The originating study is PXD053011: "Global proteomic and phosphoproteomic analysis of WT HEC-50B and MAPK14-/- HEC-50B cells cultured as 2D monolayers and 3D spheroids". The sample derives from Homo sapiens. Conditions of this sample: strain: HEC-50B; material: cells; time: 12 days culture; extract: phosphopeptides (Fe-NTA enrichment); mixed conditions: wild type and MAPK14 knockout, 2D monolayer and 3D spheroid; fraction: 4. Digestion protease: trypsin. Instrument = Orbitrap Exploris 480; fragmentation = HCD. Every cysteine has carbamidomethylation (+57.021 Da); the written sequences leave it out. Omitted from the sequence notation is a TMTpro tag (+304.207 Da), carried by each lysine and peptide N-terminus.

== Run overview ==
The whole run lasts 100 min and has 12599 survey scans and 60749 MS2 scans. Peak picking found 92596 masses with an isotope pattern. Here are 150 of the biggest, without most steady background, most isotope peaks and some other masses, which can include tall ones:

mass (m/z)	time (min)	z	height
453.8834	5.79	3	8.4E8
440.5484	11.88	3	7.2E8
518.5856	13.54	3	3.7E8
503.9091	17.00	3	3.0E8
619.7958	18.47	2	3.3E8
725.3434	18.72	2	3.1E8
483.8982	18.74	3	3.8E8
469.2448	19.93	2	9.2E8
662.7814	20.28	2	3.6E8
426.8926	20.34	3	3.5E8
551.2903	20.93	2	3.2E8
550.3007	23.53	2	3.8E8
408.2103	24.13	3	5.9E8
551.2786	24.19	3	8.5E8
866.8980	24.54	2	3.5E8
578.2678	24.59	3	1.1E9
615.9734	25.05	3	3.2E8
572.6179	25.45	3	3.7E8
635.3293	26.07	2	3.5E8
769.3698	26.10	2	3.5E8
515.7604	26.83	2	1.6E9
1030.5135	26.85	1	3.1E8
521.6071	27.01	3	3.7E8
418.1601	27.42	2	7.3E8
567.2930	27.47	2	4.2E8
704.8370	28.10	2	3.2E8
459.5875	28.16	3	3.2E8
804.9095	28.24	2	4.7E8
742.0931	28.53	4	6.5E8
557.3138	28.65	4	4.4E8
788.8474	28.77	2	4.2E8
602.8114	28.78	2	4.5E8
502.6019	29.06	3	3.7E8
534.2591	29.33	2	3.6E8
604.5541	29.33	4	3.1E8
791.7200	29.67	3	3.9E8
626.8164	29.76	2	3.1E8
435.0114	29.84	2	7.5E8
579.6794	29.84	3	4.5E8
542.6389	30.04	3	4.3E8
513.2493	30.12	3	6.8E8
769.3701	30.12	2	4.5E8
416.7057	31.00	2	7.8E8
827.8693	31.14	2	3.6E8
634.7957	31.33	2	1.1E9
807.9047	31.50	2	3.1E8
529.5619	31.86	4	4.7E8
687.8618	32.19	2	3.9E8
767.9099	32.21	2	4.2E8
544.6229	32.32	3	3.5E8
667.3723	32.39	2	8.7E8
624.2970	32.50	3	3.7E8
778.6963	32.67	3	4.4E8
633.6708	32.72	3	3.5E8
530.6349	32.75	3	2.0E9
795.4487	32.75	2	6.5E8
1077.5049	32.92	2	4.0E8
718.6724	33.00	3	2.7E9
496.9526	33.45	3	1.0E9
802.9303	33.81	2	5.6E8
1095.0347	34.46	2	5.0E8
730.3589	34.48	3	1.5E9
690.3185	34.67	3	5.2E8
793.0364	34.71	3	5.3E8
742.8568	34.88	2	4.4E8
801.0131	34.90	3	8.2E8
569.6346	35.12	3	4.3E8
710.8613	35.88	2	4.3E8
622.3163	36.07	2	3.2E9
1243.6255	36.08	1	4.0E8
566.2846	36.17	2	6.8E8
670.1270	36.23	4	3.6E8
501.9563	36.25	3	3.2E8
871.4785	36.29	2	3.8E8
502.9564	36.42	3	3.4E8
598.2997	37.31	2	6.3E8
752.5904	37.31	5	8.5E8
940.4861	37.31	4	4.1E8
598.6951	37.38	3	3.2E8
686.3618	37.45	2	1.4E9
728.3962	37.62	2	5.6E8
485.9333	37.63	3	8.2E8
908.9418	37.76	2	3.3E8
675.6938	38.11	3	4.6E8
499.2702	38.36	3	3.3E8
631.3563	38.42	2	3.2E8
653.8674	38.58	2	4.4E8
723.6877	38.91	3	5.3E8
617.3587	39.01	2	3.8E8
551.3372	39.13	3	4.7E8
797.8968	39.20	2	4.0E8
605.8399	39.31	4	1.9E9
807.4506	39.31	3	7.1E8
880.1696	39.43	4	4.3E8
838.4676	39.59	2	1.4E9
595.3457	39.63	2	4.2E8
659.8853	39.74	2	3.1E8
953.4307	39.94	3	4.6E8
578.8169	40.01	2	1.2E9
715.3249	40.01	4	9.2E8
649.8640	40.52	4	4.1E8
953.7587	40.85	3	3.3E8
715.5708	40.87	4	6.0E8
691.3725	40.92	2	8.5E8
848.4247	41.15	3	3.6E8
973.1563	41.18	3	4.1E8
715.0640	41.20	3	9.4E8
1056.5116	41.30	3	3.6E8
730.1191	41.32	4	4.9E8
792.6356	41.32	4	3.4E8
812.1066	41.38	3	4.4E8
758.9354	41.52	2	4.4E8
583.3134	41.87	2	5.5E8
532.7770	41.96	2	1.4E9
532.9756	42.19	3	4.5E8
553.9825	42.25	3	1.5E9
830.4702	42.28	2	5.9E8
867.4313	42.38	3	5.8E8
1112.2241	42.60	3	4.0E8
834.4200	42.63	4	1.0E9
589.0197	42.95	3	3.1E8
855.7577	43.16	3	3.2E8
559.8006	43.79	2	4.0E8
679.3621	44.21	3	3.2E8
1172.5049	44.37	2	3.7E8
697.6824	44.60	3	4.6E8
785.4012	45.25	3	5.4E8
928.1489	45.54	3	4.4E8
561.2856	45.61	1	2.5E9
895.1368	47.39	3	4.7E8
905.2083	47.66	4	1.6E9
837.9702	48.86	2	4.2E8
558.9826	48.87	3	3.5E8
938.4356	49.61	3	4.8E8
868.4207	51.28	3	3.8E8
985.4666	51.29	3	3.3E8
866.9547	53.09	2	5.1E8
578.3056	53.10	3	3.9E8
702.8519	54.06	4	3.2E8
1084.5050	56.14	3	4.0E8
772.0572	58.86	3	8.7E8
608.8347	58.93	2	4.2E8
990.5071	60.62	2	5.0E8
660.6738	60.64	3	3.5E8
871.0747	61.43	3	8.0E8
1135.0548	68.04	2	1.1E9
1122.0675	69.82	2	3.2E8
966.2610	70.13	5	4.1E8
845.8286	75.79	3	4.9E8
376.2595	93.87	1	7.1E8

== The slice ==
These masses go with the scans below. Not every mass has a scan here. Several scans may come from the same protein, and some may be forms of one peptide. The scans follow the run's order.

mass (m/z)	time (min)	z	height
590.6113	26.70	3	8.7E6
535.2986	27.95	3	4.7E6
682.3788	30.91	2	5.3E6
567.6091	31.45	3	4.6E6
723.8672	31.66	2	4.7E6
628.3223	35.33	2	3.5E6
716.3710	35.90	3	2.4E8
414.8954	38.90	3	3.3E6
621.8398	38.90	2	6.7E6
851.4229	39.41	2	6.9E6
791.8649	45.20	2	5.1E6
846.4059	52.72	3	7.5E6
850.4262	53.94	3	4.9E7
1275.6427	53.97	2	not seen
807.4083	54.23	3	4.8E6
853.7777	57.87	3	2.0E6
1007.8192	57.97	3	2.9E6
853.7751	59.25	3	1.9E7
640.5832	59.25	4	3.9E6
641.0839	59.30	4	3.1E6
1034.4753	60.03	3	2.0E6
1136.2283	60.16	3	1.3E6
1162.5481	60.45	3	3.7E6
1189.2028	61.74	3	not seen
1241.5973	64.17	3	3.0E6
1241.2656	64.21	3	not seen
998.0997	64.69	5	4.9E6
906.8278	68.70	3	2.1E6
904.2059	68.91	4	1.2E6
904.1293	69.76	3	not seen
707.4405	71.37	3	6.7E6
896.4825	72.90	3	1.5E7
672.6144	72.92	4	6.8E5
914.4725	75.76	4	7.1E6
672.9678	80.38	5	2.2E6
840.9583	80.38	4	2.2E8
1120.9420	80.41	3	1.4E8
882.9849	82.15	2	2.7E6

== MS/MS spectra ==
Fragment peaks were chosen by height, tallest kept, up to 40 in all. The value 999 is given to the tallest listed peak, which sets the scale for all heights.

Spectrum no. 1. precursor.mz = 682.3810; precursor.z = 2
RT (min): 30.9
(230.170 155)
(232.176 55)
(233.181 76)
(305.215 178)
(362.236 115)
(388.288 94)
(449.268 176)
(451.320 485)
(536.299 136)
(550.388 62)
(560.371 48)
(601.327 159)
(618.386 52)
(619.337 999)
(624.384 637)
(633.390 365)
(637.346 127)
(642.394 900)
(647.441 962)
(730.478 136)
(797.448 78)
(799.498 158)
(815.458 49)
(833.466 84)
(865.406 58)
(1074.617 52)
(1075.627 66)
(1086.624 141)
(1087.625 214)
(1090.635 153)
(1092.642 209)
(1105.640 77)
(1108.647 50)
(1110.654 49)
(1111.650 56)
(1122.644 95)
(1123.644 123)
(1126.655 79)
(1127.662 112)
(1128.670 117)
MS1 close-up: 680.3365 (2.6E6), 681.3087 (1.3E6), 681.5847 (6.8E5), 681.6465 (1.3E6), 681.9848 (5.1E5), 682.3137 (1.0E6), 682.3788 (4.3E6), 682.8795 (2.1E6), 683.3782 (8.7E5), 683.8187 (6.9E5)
Candidate peptides: {"GSST(ph)PVK": 0.99}
Marked peaks:
619.34	b4-H3PO4
647.44	y3
451.32	y1
633.39	precursor-H3PO4^2
305.22	cleaved tag
449.27	b2
536.30	b3
730.48	y4-H3PO4
362.24	b1
550.39	y2
815.46	b6-H3PO4

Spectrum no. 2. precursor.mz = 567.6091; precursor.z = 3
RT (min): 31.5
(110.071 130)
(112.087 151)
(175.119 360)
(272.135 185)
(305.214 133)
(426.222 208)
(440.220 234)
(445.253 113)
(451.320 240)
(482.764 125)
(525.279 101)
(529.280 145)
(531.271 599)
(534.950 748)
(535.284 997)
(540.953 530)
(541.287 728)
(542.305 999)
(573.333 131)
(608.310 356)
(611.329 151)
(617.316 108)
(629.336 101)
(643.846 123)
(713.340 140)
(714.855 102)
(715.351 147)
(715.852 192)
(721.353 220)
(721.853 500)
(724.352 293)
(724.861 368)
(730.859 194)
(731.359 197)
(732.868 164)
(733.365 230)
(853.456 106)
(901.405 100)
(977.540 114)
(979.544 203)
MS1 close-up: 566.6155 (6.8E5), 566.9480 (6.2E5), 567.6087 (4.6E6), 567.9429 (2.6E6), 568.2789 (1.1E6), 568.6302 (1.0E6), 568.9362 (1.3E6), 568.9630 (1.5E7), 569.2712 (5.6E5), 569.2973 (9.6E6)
Candidate peptides: {"RECELS(ph)PGVNR": 0.99}
Marked peaks:
542.31	y5
535.28	precursor-H3PO4^3 isotope
534.95	precursor-H3PO4^3
531.27	b6-H3PO4^2
175.12	y1
608.31	b8-H3PO4^2
440.22	b4^2
733.37	b3-NH3
715.85	b10-H3PO4^2 2nd isotope
272.14	y2-NH3
112.09	Imm-R-NH3
611.33	y6-H3PO4
715.35	b10-H3PO4^2 isotope
305.21	cleaved tag
573.33	b2-NH3
445.25	y4
853.46	y8-H3PO4
714.86	b10-H3PO4^2
525.28	y5-NH3

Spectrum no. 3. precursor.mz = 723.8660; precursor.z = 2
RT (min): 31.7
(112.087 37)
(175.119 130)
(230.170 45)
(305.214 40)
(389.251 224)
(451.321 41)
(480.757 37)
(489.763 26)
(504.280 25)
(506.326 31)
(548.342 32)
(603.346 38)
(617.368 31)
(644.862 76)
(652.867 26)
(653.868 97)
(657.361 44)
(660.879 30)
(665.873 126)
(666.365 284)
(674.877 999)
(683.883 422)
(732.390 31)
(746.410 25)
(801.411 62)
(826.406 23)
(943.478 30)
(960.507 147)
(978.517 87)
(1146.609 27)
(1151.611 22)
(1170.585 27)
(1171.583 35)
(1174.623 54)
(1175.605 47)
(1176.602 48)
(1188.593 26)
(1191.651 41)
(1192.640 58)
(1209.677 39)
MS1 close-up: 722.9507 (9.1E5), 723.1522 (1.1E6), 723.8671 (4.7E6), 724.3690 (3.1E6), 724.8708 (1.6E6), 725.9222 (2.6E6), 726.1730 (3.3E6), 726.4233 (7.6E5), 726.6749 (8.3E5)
Candidate peptides: {"SRS(ph)EVDLTR": 0.95}
Marked peaks:
674.88	precursor-H3PO4^2
389.25	y3
960.51	b6-H3PO4
175.12	y1
801.41	y7-H3PO4
305.21	cleaved tag
603.35	y5
480.76	b6-H3PO4^2
112.09	Imm-R-NH3
617.37	b3-H3PO4
732.39	y6
504.28	y4
746.41	b4-H3PO4

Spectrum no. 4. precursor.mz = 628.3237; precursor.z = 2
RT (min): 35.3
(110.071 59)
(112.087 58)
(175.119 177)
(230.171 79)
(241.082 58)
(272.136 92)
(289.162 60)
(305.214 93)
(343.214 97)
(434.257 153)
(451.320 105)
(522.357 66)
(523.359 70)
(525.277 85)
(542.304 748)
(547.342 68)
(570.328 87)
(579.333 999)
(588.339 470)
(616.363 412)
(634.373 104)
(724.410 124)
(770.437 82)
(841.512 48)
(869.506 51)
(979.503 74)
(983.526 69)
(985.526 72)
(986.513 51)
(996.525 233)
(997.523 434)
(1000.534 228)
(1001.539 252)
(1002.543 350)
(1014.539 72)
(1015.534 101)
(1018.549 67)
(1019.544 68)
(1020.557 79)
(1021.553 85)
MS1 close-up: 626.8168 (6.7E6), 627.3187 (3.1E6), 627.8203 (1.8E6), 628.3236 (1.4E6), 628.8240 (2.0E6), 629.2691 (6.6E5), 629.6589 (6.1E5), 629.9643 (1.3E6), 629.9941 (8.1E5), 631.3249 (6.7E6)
Candidate peptides: {"ELS(ph)PGVNR": 0.99}
Marked peaks:
579.33	precursor-H3PO4^2
542.30	y5
616.36	b3-H3PO4
175.12	y1
434.26	b1
724.41	y7-H3PO4
305.21	cleaved tag
272.14	y2-NH3
525.28	y5-NH3
770.44	b5-H3PO4
547.34	b2
289.16	y2
112.09	Imm-R-NH3
869.51	b6-H3PO4

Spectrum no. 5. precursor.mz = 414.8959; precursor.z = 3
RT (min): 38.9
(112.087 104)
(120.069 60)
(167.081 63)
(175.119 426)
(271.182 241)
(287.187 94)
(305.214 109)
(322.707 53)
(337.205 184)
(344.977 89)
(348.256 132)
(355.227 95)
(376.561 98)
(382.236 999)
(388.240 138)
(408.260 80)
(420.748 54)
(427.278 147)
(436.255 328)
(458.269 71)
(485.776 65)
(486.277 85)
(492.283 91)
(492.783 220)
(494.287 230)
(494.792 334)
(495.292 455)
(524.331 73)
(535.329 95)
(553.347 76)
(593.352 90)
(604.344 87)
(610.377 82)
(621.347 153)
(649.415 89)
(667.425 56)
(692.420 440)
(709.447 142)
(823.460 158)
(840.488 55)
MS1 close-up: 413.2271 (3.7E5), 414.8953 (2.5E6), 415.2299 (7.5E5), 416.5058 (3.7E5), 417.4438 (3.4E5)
Candidate peptides: {"MVS(ph)PLRR": 0.99}
Marked peaks:
382.24	precursor-H3PO4^3
175.12	y1
436.26	b1
271.18	y4^2
427.28	y3-NH3
709.45	y6-H3PO4
305.21	cleaved tag
112.09	Imm-R-NH3
355.23	y6-H3PO4^2
535.33	b2
604.34	b3-H3PO4
610.38	y5-H3PO4
408.26	a1
524.33	y4-NH3

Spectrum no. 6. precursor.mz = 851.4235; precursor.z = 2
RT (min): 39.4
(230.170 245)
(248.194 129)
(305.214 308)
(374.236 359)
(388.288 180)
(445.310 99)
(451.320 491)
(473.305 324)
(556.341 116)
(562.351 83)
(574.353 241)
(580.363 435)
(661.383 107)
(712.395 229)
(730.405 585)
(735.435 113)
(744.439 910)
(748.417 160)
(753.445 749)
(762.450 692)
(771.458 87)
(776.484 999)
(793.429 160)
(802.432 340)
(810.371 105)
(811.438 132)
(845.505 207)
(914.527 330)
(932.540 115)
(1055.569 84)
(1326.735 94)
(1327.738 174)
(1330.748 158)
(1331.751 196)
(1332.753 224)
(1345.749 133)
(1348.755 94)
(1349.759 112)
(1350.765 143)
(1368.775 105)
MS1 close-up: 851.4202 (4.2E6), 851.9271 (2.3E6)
Candidate peptides: {"S(ph)VTSS(ph)PVEK": 0.98}
Marked peaks:
776.48	y4
451.32	y1
580.36	y2
802.43	precursor-H3PO4^2
473.31	b2-H3PO4
305.21	cleaved tag
574.35	b3-H3PO4
845.51	y5-H3PO4
932.54	y6-H3PO4
661.38	b4-H3PO4
562.35	y2-H2O

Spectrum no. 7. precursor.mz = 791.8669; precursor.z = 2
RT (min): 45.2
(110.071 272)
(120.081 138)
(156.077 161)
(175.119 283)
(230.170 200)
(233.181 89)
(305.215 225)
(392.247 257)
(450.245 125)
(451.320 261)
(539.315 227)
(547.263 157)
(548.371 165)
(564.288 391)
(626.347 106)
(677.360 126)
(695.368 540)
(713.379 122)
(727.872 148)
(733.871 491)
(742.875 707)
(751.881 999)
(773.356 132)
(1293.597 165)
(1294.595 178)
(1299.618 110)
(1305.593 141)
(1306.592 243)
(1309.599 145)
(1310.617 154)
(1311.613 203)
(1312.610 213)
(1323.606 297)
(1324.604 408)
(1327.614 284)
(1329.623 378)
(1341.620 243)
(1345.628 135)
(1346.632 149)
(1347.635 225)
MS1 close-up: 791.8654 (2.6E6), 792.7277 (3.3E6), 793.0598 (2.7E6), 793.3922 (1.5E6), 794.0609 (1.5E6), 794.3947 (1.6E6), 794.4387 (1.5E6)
Candidate peptides: {"SFSS(ph)PENFQR": 0.99}
Marked peaks:
742.88	precursor-H3PO4^2
695.37	b4-H3PO4
564.29	y4
175.12	y1
392.25	b1
539.32	b2
305.22	cleaved tag
547.26	y4-NH3
120.08	Imm-F
773.36	y6-NH3
450.25	y3
626.35	b3

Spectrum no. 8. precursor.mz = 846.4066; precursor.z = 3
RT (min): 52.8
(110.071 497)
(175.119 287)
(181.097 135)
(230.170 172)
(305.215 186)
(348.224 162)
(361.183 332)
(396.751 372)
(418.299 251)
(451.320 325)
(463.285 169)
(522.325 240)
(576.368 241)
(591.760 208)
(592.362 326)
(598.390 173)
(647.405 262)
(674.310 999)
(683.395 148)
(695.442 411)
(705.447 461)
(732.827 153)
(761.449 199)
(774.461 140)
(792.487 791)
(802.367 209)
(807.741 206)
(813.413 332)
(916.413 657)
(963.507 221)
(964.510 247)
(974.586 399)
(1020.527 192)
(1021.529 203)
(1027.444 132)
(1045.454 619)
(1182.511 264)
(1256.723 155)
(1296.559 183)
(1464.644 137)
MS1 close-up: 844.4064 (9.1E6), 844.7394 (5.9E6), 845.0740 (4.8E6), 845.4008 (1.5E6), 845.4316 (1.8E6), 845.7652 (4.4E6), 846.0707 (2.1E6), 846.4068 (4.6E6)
Candidate peptides: {"LSSLSLS(ph)PANHENQPSEGER as its M+1 isotope": 0.99}
Marked peaks:
674.31	y6
916.41	y8
1045.45	y9
110.07	Imm-H
705.45	b4
974.59	b7-H3PO4
361.18	y3
813.41	precursor-H3PO4^3
592.36	b3
175.12	y1
1182.51	y10
418.30	b1
802.37	y7
591.76	y10^2
305.22	cleaved tag
1296.56	y11
1256.72	b10-H3PO4
732.83	y13^2
774.46	b5-H2O
1464.64	y13
181.10	y3^2
1027.44	y9-H2O

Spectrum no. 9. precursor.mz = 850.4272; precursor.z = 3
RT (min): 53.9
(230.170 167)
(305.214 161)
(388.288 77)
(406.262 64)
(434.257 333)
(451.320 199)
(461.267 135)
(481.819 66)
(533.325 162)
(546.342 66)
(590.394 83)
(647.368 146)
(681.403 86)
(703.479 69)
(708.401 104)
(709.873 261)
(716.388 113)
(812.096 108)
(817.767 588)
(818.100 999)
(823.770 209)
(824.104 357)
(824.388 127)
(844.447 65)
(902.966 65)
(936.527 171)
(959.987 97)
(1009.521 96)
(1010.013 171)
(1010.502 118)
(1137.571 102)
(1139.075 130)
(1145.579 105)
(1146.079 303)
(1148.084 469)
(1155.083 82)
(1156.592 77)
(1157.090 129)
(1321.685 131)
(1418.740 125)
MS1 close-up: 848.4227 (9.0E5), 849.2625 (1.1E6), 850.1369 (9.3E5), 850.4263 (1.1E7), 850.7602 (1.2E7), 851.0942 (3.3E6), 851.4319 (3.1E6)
Candidate peptides: {"EVNS(ph)QEEEEEELLRK": 0.99}
Marked peaks:
818.10	precursor-H3PO4^3 isotope
817.77	precursor-H3PO4^3
434.26	b1
451.32	y1
533.33	b2
305.21	cleaved tag
647.37	b3
716.39	b4-H3PO4
959.99	y13-H3PO4^2
1009.52	y14-H3PO4^2
590.39	y2-NH3
703.48	y3-NH3
481.82	y5^2
546.34	y6^2
902.97	y12-H3PO4^2
844.45	b5-H3PO4
406.26	a1

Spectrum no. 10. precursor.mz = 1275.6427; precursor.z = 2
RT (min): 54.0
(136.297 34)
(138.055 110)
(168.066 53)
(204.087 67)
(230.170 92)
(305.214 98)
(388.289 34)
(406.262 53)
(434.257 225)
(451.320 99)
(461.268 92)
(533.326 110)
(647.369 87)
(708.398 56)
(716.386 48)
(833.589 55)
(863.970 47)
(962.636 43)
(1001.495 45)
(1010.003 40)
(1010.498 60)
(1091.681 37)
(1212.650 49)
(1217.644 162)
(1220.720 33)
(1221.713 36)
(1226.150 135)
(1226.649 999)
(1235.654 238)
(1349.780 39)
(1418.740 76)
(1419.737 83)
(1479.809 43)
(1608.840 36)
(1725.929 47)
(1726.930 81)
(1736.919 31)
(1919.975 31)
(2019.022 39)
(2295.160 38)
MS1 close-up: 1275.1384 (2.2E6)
Candidate peptides: {"EVNS(ph)QEEEEEELLRK as its M+1 isotope": 0.90, "EVNS(ph)Q(deam)EEEEEELLRK": 0.05}
Marked peaks for the first candidate:
1226.65	precursor-H3PO4^2 isotope
434.26	b1
1226.15	precursor-H3PO4^2
533.33	b2
451.32	y1
305.21	cleaved tag
647.37	b3
833.59	y4
406.26	a1
716.39	b4-H3PO4
962.64	y5
1091.68	y6
1221.71	y7 isotope
1220.72	y7

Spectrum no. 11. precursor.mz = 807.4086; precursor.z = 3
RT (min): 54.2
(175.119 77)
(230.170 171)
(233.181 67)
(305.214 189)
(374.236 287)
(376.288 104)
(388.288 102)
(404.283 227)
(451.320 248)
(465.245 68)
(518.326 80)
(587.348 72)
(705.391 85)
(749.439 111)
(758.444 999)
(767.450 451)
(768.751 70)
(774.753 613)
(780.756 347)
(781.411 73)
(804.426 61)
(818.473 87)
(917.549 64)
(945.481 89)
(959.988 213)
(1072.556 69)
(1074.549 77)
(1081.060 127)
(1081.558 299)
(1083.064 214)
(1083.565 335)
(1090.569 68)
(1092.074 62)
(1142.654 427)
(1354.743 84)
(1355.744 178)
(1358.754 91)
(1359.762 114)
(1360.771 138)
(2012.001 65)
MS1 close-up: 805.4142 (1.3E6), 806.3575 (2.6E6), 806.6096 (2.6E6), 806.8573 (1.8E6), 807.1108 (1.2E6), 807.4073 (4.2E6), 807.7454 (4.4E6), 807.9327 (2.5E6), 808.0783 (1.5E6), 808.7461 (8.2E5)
Candidate peptides: {"VNS(ph)QEEEEEELLRK": 0.80}
Marked peaks:
774.75	precursor-H3PO4^3
451.32	y1
404.28	b1
959.99	y13-H3PO4^2
305.21	cleaved tag
376.29	a1
518.33	b2
587.35	b3-H3PO4
804.43	y10^2

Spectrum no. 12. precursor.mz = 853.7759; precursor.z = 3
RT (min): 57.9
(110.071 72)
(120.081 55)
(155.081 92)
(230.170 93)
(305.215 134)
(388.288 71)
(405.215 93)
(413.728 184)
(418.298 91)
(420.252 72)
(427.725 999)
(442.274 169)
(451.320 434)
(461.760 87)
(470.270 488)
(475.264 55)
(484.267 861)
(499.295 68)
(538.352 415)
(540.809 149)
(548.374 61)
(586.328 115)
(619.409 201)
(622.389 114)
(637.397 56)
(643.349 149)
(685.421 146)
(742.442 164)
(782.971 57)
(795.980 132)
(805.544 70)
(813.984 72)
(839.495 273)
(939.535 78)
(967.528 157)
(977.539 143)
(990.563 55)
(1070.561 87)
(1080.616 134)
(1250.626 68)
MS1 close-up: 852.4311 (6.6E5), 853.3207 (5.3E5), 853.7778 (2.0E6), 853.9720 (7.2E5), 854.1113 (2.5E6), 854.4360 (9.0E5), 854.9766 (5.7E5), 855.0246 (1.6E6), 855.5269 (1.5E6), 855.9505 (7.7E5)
Candidate peptides: {"HGSGPNIILTGDSS(ph)PGFSK": 0.60, "HGSGPNIILTGDS(ph)SPGFSK": 0.25, "HGSGPNIILT(ph)GDSSPGFSK": 0.10}
Marked peaks for the first candidate:
427.73	b6^2
484.27	b7^2
451.32	y1
538.35	y2
839.50	y5
442.27	b1
742.44	y4
967.53	b7
643.35	b4
540.81	b8^2
685.42	y3
305.22	cleaved tag
1080.62	b8
586.33	b3
155.08	int GP
939.54	a7
420.25	y5^2
110.07	Imm-H
499.30	b2
120.08	Imm-F
475.26	b7-H2O^2

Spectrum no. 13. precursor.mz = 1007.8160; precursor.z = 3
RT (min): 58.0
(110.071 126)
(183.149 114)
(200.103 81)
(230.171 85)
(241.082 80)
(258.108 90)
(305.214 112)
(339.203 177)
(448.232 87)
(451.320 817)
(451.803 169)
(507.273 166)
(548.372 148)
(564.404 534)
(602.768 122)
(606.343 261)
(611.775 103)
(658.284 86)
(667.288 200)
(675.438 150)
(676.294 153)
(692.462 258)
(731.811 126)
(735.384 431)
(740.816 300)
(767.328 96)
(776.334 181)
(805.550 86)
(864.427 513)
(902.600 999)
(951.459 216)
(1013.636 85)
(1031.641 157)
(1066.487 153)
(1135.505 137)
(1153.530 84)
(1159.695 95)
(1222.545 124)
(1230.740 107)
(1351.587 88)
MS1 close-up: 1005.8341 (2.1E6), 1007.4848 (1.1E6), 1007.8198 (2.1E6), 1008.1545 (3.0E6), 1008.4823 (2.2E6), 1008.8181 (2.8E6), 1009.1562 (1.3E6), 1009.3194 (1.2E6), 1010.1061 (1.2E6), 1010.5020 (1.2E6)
Candidate peptides: {"SDVEESDSS(ph)EEAAAAQEPLQLK": 0.75, "SDVEESDS(ph)SEEAAAAQEPLQLK": 0.20}
Marked peaks for the first candidate:
902.60	y5
451.32	y1
564.40	y2
864.43	b5
735.38	b4
606.34	b3
692.46	y3
951.46	b6
339.20	int PLQ
451.80	y5^2
507.27	b2
1031.64	y6
1066.49	b7
675.44	y3-NH3
1135.51	b8-H2O
1222.55	b9-H3PO4
305.21	cleaved tag
1230.74	y8
1159.70	y7
258.11	int QE
1351.59	b10-H3PO4
805.55	y4
1013.64	y6-H2O
200.10	int AQ

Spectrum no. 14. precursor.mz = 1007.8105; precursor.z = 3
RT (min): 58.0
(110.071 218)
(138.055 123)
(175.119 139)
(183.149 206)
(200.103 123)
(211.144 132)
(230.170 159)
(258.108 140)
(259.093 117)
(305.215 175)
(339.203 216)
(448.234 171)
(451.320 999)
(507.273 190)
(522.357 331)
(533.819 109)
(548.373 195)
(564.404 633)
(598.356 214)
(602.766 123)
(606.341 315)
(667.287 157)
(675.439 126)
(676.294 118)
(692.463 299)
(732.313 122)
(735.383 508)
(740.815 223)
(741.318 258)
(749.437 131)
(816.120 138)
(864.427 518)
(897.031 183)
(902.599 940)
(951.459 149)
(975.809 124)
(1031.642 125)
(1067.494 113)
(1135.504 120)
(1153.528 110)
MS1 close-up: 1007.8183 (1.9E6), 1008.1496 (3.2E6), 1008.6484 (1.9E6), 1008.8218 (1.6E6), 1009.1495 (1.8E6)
Candidate peptides: {"SDVEESDSS(ph)EEAAAAQEPLQLK": 0.70, "SDVEESDS(ph)SEEAAAAQEPLQLK": 0.20}
Marked peaks for the first candidate:
451.32	y1
902.60	y5
564.40	y2
864.43	b5
735.38	b4
606.34	b3
692.46	y3
339.20	int PLQ
183.15	int PL-CO
507.27	b2
305.22	cleaved tag
951.46	b6
258.11	int QE
211.14	int PL
675.44	y3-NH3
1031.64	y6
200.10	int AQ
1135.50	b8-H2O
259.09	int EE
1153.53	b8

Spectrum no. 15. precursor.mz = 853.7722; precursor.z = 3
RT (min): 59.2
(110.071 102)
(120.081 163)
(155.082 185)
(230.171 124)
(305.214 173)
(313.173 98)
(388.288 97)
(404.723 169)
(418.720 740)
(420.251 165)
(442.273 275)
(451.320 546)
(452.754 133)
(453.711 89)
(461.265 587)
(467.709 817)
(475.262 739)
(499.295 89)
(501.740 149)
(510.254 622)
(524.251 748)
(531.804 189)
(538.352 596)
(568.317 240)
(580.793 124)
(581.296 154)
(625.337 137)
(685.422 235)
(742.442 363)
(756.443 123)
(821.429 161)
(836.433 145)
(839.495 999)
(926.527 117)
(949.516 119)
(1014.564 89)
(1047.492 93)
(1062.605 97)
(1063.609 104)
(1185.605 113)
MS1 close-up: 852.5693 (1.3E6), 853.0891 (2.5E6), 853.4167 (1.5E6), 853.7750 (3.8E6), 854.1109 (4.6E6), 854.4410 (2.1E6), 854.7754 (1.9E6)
Candidate peptides: {"HGS(ph)GPNIILTGDSSPGFSK": 0.99}
Marked peaks:
839.50	y5
467.71	b6^2
524.25	b7^2
418.72	b6-H3PO4^2
475.26	b7-H3PO4^2
538.35	y2
451.32	y1
742.44	y4
442.27	b1
568.32	b3-H3PO4
685.42	y3
531.80	b8-H3PO4^2
155.08	int GP
305.21	cleaved tag
420.25	y5^2
120.08	Imm-F
581.30	b8^2 isotope
836.43	b6-H3PO4
625.34	b4-H3PO4
580.79	b8^2
949.52	b7-H3PO4
926.53	y6
1185.61	y9
1063.61	b8-H3PO4 isotope
110.07	Imm-H
313.17	b4-H3PO4^2
1062.61	b8-H3PO4
1047.49	b7
499.30	b2

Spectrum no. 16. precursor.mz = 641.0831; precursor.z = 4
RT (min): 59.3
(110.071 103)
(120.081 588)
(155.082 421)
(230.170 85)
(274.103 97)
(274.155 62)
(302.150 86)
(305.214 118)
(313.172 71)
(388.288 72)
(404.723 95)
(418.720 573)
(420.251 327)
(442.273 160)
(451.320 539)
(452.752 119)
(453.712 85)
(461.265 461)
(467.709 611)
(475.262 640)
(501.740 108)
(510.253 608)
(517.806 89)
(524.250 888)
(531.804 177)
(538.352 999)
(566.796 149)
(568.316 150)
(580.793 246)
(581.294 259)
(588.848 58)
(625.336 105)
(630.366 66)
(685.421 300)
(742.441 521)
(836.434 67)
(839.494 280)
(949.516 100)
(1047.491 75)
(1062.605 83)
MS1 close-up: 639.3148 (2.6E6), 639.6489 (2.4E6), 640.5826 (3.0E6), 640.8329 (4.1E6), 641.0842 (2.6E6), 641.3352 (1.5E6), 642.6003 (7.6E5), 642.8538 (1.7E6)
Candidate peptides: {"HGS(ph)GPNIILTGDSSPGFSK as its M+2 isotope": 0.99}
Marked peaks:
538.35	y2
524.25	b7^2
475.26	b7-H3PO4^2
467.71	b6^2
120.08	Imm-F
418.72	b6-H3PO4^2
451.32	y1
742.44	y4
155.08	int GP
420.25	y5^2
685.42	y3
839.49	y5
581.29	b8^2 isotope
580.79	b8^2
531.80	b8-H3PO4^2
442.27	b1
568.32	b3-H3PO4
305.21	cleaved tag
625.34	b4-H3PO4
110.07	Imm-H
949.52	b7-H3PO4
274.10	int TGD
302.15	int PGF
1062.61	b8-H3PO4
1047.49	b7
313.17	b4-H3PO4^2
836.43	b6-H3PO4

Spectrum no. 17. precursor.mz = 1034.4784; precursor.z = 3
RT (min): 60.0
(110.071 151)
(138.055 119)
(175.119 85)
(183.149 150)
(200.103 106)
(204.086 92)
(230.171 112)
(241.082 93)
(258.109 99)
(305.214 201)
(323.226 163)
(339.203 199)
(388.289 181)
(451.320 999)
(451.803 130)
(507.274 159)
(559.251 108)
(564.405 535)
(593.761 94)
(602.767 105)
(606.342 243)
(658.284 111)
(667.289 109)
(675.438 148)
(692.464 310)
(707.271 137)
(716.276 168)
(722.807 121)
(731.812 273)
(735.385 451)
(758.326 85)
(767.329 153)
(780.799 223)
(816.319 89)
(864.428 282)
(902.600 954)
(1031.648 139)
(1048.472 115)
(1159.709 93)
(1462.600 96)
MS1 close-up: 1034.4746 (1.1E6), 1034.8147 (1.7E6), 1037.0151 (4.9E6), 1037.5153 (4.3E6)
Candidate peptides: {"SDVEES(ph)DSS(ph)EEAAAAQEPLQLK": 0.50, "SDVEES(ph)DS(ph)SEEAAAAQEPLQLK": 0.30, "SDVEESDS(ph)S(ph)EEAAAAQEPLQLK": 0.15}
Marked peaks for the first candidate:
451.32	y1
902.60	y5
564.41	y2
735.39	b4
692.46	y3
864.43	b5
606.34	b3
305.21	cleaved tag
339.20	int PLQ
507.27	b2
675.44	y3-NH3
1031.65	y6
451.80	y5^2
1048.47	b7-H3PO4
200.10	int AQ
258.11	int QE
1159.71	y7

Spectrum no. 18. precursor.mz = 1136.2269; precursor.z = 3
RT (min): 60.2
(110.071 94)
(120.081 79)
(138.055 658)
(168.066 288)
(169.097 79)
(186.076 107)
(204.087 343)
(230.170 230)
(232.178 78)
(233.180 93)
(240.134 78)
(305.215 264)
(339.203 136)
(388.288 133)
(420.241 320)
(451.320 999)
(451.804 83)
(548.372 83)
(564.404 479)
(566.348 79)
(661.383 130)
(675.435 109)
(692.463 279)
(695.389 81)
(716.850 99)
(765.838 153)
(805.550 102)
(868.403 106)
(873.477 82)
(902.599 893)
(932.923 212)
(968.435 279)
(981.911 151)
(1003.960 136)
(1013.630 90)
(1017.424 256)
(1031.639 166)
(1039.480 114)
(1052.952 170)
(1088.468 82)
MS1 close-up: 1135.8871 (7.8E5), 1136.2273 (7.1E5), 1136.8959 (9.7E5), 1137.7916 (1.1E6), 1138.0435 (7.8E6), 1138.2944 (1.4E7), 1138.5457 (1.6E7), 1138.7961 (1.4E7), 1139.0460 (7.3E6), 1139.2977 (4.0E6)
Candidate peptides: {"DIRSDVEES(ph)DSSEEAAAAQEPLQLK as its M+1 isotope": 0.55, "DIRS(ph)DVEESDSSEEAAAAQEPLQLK as its M+1 isotope": 0.45}
Marked peaks for the first candidate:
451.32	y1
902.60	y5
564.40	y2
420.24	b1
692.46	y3
968.44	b15-H3PO4^2
305.22	cleaved tag
1017.42	b15^2
932.92	b14-H3PO4^2
1052.95	b16^2
1031.64	y6
765.84	b10^2
981.91	b14^2
1003.96	b16-H3PO4^2
339.20	int PLQ
1039.48	b17-H3PO4^2
675.44	y3-NH3
868.40	b13-H3PO4^2
805.55	y4
716.85	b10-H3PO4^2
1013.63	y6-H2O
451.80	y5^2
1088.47	b17^2
873.48	b5-H2O

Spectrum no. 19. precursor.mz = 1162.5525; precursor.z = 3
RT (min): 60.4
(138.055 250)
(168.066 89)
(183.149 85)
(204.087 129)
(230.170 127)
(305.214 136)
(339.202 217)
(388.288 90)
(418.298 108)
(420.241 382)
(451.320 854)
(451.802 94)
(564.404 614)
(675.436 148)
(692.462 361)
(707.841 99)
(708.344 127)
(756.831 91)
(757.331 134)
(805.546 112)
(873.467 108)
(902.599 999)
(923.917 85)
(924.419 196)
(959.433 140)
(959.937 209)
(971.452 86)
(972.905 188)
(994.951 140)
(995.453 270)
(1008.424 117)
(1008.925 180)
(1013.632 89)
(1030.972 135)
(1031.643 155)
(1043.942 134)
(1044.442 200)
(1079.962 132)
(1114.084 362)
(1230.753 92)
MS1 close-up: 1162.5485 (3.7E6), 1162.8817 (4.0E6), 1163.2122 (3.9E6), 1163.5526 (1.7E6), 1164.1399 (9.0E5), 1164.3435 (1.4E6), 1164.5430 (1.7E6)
Candidate peptides: {"DIRS(ph)DVEES(ph)DSSEEAAAAQEPLQLK": 0.75, "DIRS(ph)DVEESDSS(ph)EEAAAAQEPLQLK": 0.05, "DIRS(ph)DVEESDS(ph)SEEAAAAQEPLQLK": 0.05}
Marked peaks for the first candidate:
902.60	y5
451.32	y1
564.40	y2
420.24	b1
692.46	y3
339.20	int PLQ
1044.44	b16-H3PO4^2 isotope
972.91	b14-H3PO4^2
1008.93	b15-H3PO4^2 isotope
1031.64	y6
675.44	y3-NH3
305.21	cleaved tag
1043.94	b16-H3PO4^2
757.33	b10-H3PO4^2 isotope
1008.42	b15-H3PO4^2
805.55	y4
873.47	b5-H3PO4
451.80	y5^2
756.83	b10-H3PO4^2
1013.63	y6-H2O
971.45	b5

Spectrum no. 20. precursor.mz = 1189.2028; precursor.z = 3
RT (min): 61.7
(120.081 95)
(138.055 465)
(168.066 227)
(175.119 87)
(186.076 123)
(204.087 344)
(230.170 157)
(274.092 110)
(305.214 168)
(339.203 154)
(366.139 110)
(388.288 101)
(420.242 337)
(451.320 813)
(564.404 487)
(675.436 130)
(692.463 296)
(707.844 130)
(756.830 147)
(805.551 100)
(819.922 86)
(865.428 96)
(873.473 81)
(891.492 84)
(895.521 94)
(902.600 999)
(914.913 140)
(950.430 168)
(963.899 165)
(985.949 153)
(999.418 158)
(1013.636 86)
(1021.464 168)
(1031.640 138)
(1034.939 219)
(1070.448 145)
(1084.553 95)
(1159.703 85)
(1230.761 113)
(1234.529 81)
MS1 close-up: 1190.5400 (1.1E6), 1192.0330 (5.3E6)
Candidate peptides: {"DIRS(ph)DVEES(ph)DSS(ph)EEAAAAQEPLQLK": 0.25, "DIRSDVEES(ph)DS(ph)S(ph)EEAAAAQEPLQLK": 0.20, "DIRS(ph)DVEES(ph)DS(ph)SEEAAAAQEPLQLK": 0.20}
Marked peaks for the first candidate:
902.60	y5
451.32	y1
564.40	y2
420.24	b1
692.46	y3
305.21	cleaved tag
339.20	int PLQ
756.83	b10-H3PO4^2
1031.64	y6
675.44	y3-NH3
805.55	y4
1013.64	y6-H2O
1159.70	y7
873.47	b5-H3PO4

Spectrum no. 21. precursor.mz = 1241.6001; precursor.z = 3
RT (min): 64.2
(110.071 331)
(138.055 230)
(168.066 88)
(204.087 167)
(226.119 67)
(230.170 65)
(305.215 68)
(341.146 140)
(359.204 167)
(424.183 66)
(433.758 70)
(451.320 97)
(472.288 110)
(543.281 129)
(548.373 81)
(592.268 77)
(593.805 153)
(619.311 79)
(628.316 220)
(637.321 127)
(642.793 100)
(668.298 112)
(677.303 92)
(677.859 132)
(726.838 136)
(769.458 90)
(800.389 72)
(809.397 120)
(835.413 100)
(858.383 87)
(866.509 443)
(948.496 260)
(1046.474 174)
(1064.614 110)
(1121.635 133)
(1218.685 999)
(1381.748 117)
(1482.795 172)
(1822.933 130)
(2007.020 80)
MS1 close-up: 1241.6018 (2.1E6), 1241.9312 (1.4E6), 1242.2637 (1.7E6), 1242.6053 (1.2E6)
Candidate peptides: {"T(ph)SSDSALHTSVMNPSPQDTYPGPTPPSILPSR as its M+1 isotope": 0.55, "TSS(ph)DSALHTSVMNPSPQDTYPGPTPPSILPSR as its M+1 isotope": 0.15, "TS(ph)SDSALHTSVMNPSPQDTYPGPTPPSILPSR as its M+1 isotope": 0.15, "TSSDS(ph)ALHTSVMNPSPQDTYPGPTPPSILPSR as its M+1 isotope": 0.15}
Marked peaks for the first candidate:
1218.69	y12
866.51	y8
110.07	Imm-H
948.50	b7-H3PO4
1046.47	b7
1482.80	y14
359.20	y3
593.81	b9-H3PO4^2
341.15	int PQD
726.84	b11-H2O^2
1121.64	y11
1822.93	y17
543.28	b8-H3PO4^2
637.32	b10-H3PO4^2
809.40	b13-H3PO4^2
1381.75	y13
1064.61	y10
472.29	y4
642.79	b9^2
835.41	b6-H3PO4
677.30	b10-H2O^2
769.46	y7
858.38	b13^2
2007.02	y19
592.27	b8^2
433.76	y8^2
305.22	cleaved tag
226.12	int PQ

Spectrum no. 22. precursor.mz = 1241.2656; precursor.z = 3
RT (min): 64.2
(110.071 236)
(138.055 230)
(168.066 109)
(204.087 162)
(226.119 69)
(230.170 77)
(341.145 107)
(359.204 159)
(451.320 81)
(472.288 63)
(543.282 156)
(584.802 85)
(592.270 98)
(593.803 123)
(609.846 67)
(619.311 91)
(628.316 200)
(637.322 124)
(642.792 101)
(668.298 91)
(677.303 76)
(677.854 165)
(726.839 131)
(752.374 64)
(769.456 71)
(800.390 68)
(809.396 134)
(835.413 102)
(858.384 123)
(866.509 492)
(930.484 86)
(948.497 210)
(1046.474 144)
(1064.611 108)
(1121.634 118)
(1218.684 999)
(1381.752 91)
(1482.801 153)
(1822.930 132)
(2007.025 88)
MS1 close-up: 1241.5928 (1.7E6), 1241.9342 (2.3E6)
Candidate peptides: {"T(ph)SSDSALHTSVMNPSPQDTYPGPTPPSILPSR": 0.50, "TSS(ph)DSALHTSVMNPSPQDTYPGPTPPSILPSR": 0.20, "TS(ph)SDSALHTSVMNPSPQDTYPGPTPPSILPSR": 0.15, "TSSDS(ph)ALHTSVMNPSPQDTYPGPTPPSILPSR": 0.15}
Marked peaks for the first candidate:
1218.68	y12
866.51	y8
110.07	Imm-H
948.50	b7-H3PO4
359.20	y3
543.28	b8-H3PO4^2
1482.80	y14
1046.47	b7
809.40	b13-H3PO4^2
1822.93	y17
726.84	b11-H2O^2
637.32	b10-H3PO4^2
593.80	b9-H3PO4^2
858.38	b13^2
1121.63	y11
1064.61	y10
341.15	int PQD
835.41	b6-H3PO4
642.79	b9^2
592.27	b8^2
1381.75	y13
2007.03	y19
677.30	b10-H2O^2
769.46	y7
226.12	int PQ
609.85	y12^2
752.37	b12-H3PO4^2
472.29	y4

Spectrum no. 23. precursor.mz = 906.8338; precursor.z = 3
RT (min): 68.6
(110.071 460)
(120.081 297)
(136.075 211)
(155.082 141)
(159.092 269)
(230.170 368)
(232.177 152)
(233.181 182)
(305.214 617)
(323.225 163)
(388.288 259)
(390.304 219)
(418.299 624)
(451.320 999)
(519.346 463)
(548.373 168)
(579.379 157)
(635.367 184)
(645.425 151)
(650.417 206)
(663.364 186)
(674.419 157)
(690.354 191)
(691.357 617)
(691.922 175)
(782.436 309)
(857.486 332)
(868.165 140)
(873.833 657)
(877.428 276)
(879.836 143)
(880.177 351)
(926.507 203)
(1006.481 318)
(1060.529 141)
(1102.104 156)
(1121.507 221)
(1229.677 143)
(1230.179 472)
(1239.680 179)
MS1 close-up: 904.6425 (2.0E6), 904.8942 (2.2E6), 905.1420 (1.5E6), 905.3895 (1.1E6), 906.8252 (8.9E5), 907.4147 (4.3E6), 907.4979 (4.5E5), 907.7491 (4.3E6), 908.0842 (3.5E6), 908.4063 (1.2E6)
Candidate peptides: {"LTPLLS(ph)VRESLSEEEAQK as its M+1 isotope": 0.40, "LTPLLSVRES(ph)LSEEEAQK as its M+1 isotope": 0.15}
Marked peaks for the first candidate:
451.32	y1
873.83	precursor-H3PO4^3
418.30	b1
305.21	cleaved tag
519.35	b2
390.30	a1
650.42	y3
691.92	b10-H3PO4^2
579.38	y2

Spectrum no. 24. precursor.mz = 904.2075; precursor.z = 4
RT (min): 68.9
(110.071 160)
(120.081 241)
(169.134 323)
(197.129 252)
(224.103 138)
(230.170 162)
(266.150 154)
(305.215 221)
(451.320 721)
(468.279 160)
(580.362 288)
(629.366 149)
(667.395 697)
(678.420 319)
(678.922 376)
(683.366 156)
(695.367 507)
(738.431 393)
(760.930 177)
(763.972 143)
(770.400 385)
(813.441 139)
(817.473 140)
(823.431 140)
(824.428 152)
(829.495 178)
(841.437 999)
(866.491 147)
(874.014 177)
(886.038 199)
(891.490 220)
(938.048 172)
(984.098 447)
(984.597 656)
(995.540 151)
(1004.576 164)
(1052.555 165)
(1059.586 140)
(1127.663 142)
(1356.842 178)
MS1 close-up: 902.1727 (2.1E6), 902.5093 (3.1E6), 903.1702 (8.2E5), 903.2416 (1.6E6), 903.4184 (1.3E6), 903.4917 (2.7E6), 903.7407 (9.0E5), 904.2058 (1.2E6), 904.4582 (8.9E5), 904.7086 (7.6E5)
Candidate peptides: {"GFGEPVLPRPPS(ph)LIQNECGQGEQASEK as its M+1 isotope": 0.98}
Marked peaks:
451.32	y1
667.40	y3
695.37	b4
738.43	y4
169.13	int PV-CO
580.36	y2
197.13	int PV
120.08	Imm-F
305.22	cleaved tag
891.49	b6
760.93	b12-H3PO4^2
874.01	b14-H3PO4^2
938.05	b15-H3PO4^2
1052.56	y7
1004.58	b7
995.54	y6
629.37	b9^2
866.49	y5
817.47	b13-H3PO4^2
1059.59	b17-H3PO4^2

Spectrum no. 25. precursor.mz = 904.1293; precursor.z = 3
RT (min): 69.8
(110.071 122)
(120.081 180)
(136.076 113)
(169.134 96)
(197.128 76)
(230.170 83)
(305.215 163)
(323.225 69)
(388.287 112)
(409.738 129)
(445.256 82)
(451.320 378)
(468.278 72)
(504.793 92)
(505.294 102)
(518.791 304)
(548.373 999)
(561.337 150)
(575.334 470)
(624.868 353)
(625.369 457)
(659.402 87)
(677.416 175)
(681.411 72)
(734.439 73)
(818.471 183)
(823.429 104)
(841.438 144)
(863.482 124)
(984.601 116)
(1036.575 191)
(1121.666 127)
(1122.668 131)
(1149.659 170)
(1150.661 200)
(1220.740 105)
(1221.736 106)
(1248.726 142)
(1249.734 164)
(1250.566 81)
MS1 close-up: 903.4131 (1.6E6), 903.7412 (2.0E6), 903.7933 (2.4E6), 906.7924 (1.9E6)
Candidate peptides: {"RLEDAFIVISDS(ph)DGEEPK as its M+2 isotope": 0.65, "RLEDAFIVIS(ph)DSDGEEPK as its M+2 isotope": 0.35}
Marked peaks for the first candidate:
548.37	y2
575.33	b7^2
625.37	b8^2 isotope
451.32	y1
624.87	b8^2
518.79	b6^2
1150.66	b7 isotope
1036.58	b6
818.47	b4
120.08	Imm-F
677.42	y3
1149.66	b7
1249.73	b8 isotope
305.22	cleaved tag
1248.73	b8
1122.67	a7 isotope
409.74	b4^2
1121.67	a7
863.48	y5
1221.74	a8 isotope
1220.74	a8
659.40	y3-H2O
445.26	b5^2
681.41	b9^2

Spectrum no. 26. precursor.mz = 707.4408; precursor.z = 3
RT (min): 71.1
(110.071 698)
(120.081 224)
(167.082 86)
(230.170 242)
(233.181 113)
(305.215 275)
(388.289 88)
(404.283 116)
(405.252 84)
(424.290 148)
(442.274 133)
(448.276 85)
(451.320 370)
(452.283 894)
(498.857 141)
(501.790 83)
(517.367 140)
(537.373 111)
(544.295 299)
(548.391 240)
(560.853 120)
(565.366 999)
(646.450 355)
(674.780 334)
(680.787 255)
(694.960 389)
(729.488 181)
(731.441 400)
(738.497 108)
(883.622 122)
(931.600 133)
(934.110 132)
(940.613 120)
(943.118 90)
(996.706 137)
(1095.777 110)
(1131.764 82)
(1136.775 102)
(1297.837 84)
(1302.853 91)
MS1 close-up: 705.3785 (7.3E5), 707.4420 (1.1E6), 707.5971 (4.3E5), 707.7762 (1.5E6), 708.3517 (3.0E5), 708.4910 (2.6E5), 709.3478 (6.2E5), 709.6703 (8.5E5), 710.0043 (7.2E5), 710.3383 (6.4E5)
Candidate peptides: {"FLPS(ph)PVVIKK": 0.99}
Marked peaks:
565.37	b2
452.28	b1
731.44	b4-H3PO4
451.32	y1
646.45	y6^2
674.78	precursor-H3PO4^3
305.22	cleaved tag
548.39	y4^2
120.08	Imm-F
729.49	y8-H3PO4^2
424.29	a1
498.86	y3^2
996.71	y3
883.62	y2
537.37	a2
1095.78	y4

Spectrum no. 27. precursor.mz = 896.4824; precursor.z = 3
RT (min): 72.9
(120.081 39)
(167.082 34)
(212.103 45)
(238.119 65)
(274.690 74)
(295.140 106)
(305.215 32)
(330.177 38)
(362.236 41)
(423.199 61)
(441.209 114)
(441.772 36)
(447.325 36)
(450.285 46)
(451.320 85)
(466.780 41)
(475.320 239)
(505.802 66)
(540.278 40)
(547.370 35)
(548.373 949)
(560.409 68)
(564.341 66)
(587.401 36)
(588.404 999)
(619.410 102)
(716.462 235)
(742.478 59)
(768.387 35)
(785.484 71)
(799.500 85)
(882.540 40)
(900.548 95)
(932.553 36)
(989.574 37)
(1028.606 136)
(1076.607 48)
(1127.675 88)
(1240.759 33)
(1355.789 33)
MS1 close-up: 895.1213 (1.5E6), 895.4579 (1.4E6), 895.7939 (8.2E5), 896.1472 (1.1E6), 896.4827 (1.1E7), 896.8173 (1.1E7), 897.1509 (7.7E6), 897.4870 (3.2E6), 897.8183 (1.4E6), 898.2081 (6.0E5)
Candidate peptides: {"GLLPGGTQVLDGTSGFS(ph)PAPK": 0.99}
Marked peaks:
588.40	b3
548.37	y2
475.32	b2
716.46	y4
1028.61	b8
441.21	int PGGTQ
619.41	y3
900.55	b7
1127.68	b9
451.32	y1
799.50	b6
274.69	y2^2
785.48	y5-H3PO4
560.41	a3
742.48	b5
1076.61	y8-H3PO4
212.10	int PGG
362.24	b1
466.78	y6-H3PO4^2
540.28	int PGGTQV
882.54	b7-H2O
120.08	Imm-F
989.57	y7-H3PO4
447.33	a2
932.55	y6-H3PO4
1355.79	b11
1240.76	b10
305.22	cleaved tag

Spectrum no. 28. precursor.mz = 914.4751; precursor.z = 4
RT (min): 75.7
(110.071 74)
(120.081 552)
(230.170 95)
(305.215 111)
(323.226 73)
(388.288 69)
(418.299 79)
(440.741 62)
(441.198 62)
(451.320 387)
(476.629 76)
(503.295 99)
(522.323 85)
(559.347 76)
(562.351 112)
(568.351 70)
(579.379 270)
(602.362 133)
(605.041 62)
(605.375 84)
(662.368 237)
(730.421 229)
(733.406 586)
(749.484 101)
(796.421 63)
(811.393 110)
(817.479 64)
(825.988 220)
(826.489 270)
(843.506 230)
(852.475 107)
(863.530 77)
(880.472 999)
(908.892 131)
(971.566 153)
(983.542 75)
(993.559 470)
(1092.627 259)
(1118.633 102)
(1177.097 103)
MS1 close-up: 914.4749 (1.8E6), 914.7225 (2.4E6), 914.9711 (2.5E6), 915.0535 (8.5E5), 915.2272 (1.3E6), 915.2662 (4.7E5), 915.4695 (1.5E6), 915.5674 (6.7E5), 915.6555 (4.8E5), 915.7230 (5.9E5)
Candidate peptides: {"LEDAFIVIS(ph)DSDGEEPKEENGLQK": 0.55, "LEDAFIVISDS(ph)DGEEPKEENGLQK": 0.45}
Marked peaks for the first candidate:
880.47	b5
733.41	b4
120.08	Imm-F
993.56	b6
451.32	y1
579.38	y2
826.49	y9^2 isotope
1092.63	b7
662.37	b3
825.99	y9^2
562.35	y2-NH3
305.22	cleaved tag
852.48	a5
749.48	y4
418.30	b1
863.53	y5
983.54	y12^2
817.48	y9-NH3^2

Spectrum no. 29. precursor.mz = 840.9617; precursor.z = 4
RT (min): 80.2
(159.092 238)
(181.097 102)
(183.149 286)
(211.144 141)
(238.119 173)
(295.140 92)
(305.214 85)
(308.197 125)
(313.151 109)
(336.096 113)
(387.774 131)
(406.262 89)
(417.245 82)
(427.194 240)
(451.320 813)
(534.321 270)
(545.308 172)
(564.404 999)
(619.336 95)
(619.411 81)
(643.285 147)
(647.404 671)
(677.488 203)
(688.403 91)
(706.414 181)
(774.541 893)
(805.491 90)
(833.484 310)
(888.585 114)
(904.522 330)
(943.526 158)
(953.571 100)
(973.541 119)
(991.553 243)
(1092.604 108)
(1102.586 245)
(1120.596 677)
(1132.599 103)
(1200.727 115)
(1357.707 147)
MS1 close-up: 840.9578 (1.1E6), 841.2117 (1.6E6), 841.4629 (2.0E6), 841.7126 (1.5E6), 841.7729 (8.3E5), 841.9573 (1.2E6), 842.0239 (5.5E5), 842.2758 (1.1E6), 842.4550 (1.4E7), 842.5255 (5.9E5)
Candidate peptides: {"TQLWASEPGT(ph)PPLPTSLPSQNPILK": 0.90, "TQLWASEPGTPPLPTS(ph)LPSQNPILK": 0.05}
Marked peaks for the first candidate:
564.40	y2
774.54	y4
451.32	y1
1120.60	b7
647.40	b3
904.52	b5
833.48	b4
183.15	int PL-CO
534.32	b2
1102.59	b7-H2O
991.55	b6
427.19	int PSQN
159.09	Imm-W
677.49	y3
1357.71	y22^2
643.29	int PGT(ph)PPL
211.14	int PL
387.77	y4^2
308.20	int PPL
973.54	b6-H2O
1200.73	y8
888.59	y5
336.10	int PGT(ph)
313.15	int PSQ
1092.60	a7
953.57	y15^2
295.14	int PSQ-H2O
805.49	a4
406.26	b1
305.21	cleaved tag
619.41	a3

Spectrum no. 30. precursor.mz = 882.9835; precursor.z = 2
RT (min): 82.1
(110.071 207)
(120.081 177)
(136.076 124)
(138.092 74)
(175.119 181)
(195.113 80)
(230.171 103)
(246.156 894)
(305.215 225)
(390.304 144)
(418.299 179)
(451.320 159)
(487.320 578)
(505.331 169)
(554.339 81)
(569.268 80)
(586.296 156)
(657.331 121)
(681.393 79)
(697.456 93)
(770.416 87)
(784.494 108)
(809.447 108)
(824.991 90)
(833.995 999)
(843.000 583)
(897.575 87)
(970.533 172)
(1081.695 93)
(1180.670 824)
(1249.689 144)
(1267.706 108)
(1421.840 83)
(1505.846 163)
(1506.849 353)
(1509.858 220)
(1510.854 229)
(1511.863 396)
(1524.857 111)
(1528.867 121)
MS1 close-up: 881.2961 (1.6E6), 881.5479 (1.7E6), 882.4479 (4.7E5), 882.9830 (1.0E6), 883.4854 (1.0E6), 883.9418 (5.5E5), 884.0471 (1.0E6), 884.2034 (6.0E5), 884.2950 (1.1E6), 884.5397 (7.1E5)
Candidate peptides: {"LS(ph)PLSLLAGPADAR": 0.99}
Marked peaks:
834.00	precursor-H3PO4^2
246.16	y2
1180.67	y12
487.32	b2-H3PO4
305.22	cleaved tag
175.12	y1
418.30	b1
970.53	y10
586.30	y6
390.30	a1
1249.69	y13-H3PO4
657.33	y7
784.49	b5-H3PO4
697.46	b4-H3PO4
1081.70	b8-H3PO4
770.42	y8
897.58	b6-H3PO4
1421.84	b12-H3PO4
569.27	y6-NH3

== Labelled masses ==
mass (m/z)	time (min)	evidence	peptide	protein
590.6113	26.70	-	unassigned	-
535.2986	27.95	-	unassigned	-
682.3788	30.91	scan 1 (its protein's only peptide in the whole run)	GSST(ph)PVK	DCTN6 (rests on one peptide)
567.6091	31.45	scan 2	RECELS(ph)PGVNR	SRRT
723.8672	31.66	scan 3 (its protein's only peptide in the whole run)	SRS(ph)EVDLTR	GMPR2 (rests on one peptide)
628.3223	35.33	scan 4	ELS(ph)PGVNR	SRRT
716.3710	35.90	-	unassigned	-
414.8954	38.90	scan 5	MVS(ph)PLRR	CRTC2
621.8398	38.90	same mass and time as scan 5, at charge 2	MVS(ph)PLRR	CRTC2
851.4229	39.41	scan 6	S(ph)VTSS(ph)PVEK	MARF1
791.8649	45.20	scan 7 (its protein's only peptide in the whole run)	SFSS(ph)PENFQR	RBM7 (rests on one peptide)
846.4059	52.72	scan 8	LSSLSLS(ph)PANHENQPSEGER as its M+1 isotope	MARF1
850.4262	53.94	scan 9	EVNS(ph)QEEEEEELLRK	UIMC1
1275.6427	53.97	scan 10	EVNS(ph)QEEEEEELLRK as its M+1 isotope	UIMC1
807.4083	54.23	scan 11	VNS(ph)QEEEEEELLRK (uncertain)	UIMC1, if the peptide is right
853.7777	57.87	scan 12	HGSGPNIILTGDSS(ph)PGFSK (site uncertain)	CRTC2
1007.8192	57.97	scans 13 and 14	SDVEESDSS(ph)EEAAAAQEPLQLK (site uncertain)	CERS4
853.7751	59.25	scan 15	HGS(ph)GPNIILTGDSSPGFSK	CRTC2
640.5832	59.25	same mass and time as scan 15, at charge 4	HGS(ph)GPNIILTGDSSPGFSK	CRTC2
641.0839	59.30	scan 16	HGS(ph)GPNIILTGDSSPGFSK as its M+2 isotope	CRTC2
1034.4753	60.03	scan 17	SDVEES(ph)DSS(ph)EEAAAAQEPLQLK (site uncertain)	CERS4
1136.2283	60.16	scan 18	DIRSDVEES(ph)DSSEEAAAAQEPLQLK as its M+1 isotope (site uncertain)	CERS4
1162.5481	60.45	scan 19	DIRS(ph)DVEES(ph)DSSEEAAAAQEPLQLK (site uncertain)	CERS4
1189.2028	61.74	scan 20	DIRS(ph)DVEES(ph)DSS(ph)EEAAAAQEPLQLK (only a guess)	CERS4, if the peptide is right
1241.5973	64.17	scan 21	T(ph)SSDSALHTSVMNPSPQDTYPGPTPPSILPSR as its M+1 isotope (site uncertain)	CRTC2
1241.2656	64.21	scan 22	T(ph)SSDSALHTSVMNPSPQDTYPGPTPPSILPSR (site uncertain)	CRTC2
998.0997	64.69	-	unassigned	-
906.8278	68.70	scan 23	LTPLLS(ph)VRESLSEEEAQK as its M+1 isotope (only a guess)	SRRT, if the peptide is right
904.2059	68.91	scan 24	GFGEPVLPRPPS(ph)LIQNECGQGEQASEK as its M+1 isotope	UIMC1
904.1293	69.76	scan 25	RLEDAFIVISDS(ph)DGEEPK as its M+2 isotope (site uncertain)	UIMC1
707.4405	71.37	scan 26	FLPS(ph)PVVIKK	CUL3
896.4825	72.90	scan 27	GLLPGGTQVLDGTSGFS(ph)PAPK	CCNL2
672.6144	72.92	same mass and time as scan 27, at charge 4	GLLPGGTQVLDGTSGFS(ph)PAPK	CCNL2
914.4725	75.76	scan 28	LEDAFIVIS(ph)DSDGEEPKEENGLQK (site uncertain)	UIMC1
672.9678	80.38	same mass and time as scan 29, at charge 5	TQLWASEPGT(ph)PPLPTSLPSQNPILK (site uncertain)	SRRT
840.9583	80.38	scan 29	TQLWASEPGT(ph)PPLPTSLPSQNPILK (site uncertain)	SRRT
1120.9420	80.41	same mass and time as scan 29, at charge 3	TQLWASEPGT(ph)PPLPTSLPSQNPILK (site uncertain)	SRRT
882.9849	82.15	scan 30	LS(ph)PLSLLAGPADAR	CRTC2

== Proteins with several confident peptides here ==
- Scans 2, 4 and 29: 3 peptides of Serrate RNA effector molecule homolog (SRRT, Q9BXP5). These scans cover residues 488-498 and 535-559 of its 876 residues. Scan 23 may belong here too.
- Scans 5, 12, 15, 16, 21, 22 and 30: 4 peptides of CREB-regulated transcription coactivator 2 (CRTC2, Q53ET0). These scans cover residues 114-120, 169-200, 432-445 and 611-629 of its 693 residues.
- Scans 6 and 8: 2 peptides of Meiosis regulator and mRNA stability factor 1 (MARF1, Q9Y4F3). These scans cover residues 712-720 and 1565-1584 of its 1742 residues.
- Scans 9, 10, 24, 25 and 28: 4 peptides of BRCA1-A complex subunit RAP80 (UIMC1, Q96RL1). These scans cover residues 35-59, 98-112 and 319-345 of its 719 residues. Scan 11 may belong here too.
- Scans 13, 14, 17, 18 and 19: 2 peptides of Ceramide synthase 4 (CERS4, Q9HA82). These scans cover residues 339-363 of its 394 residues. Scan 20 may belong here too.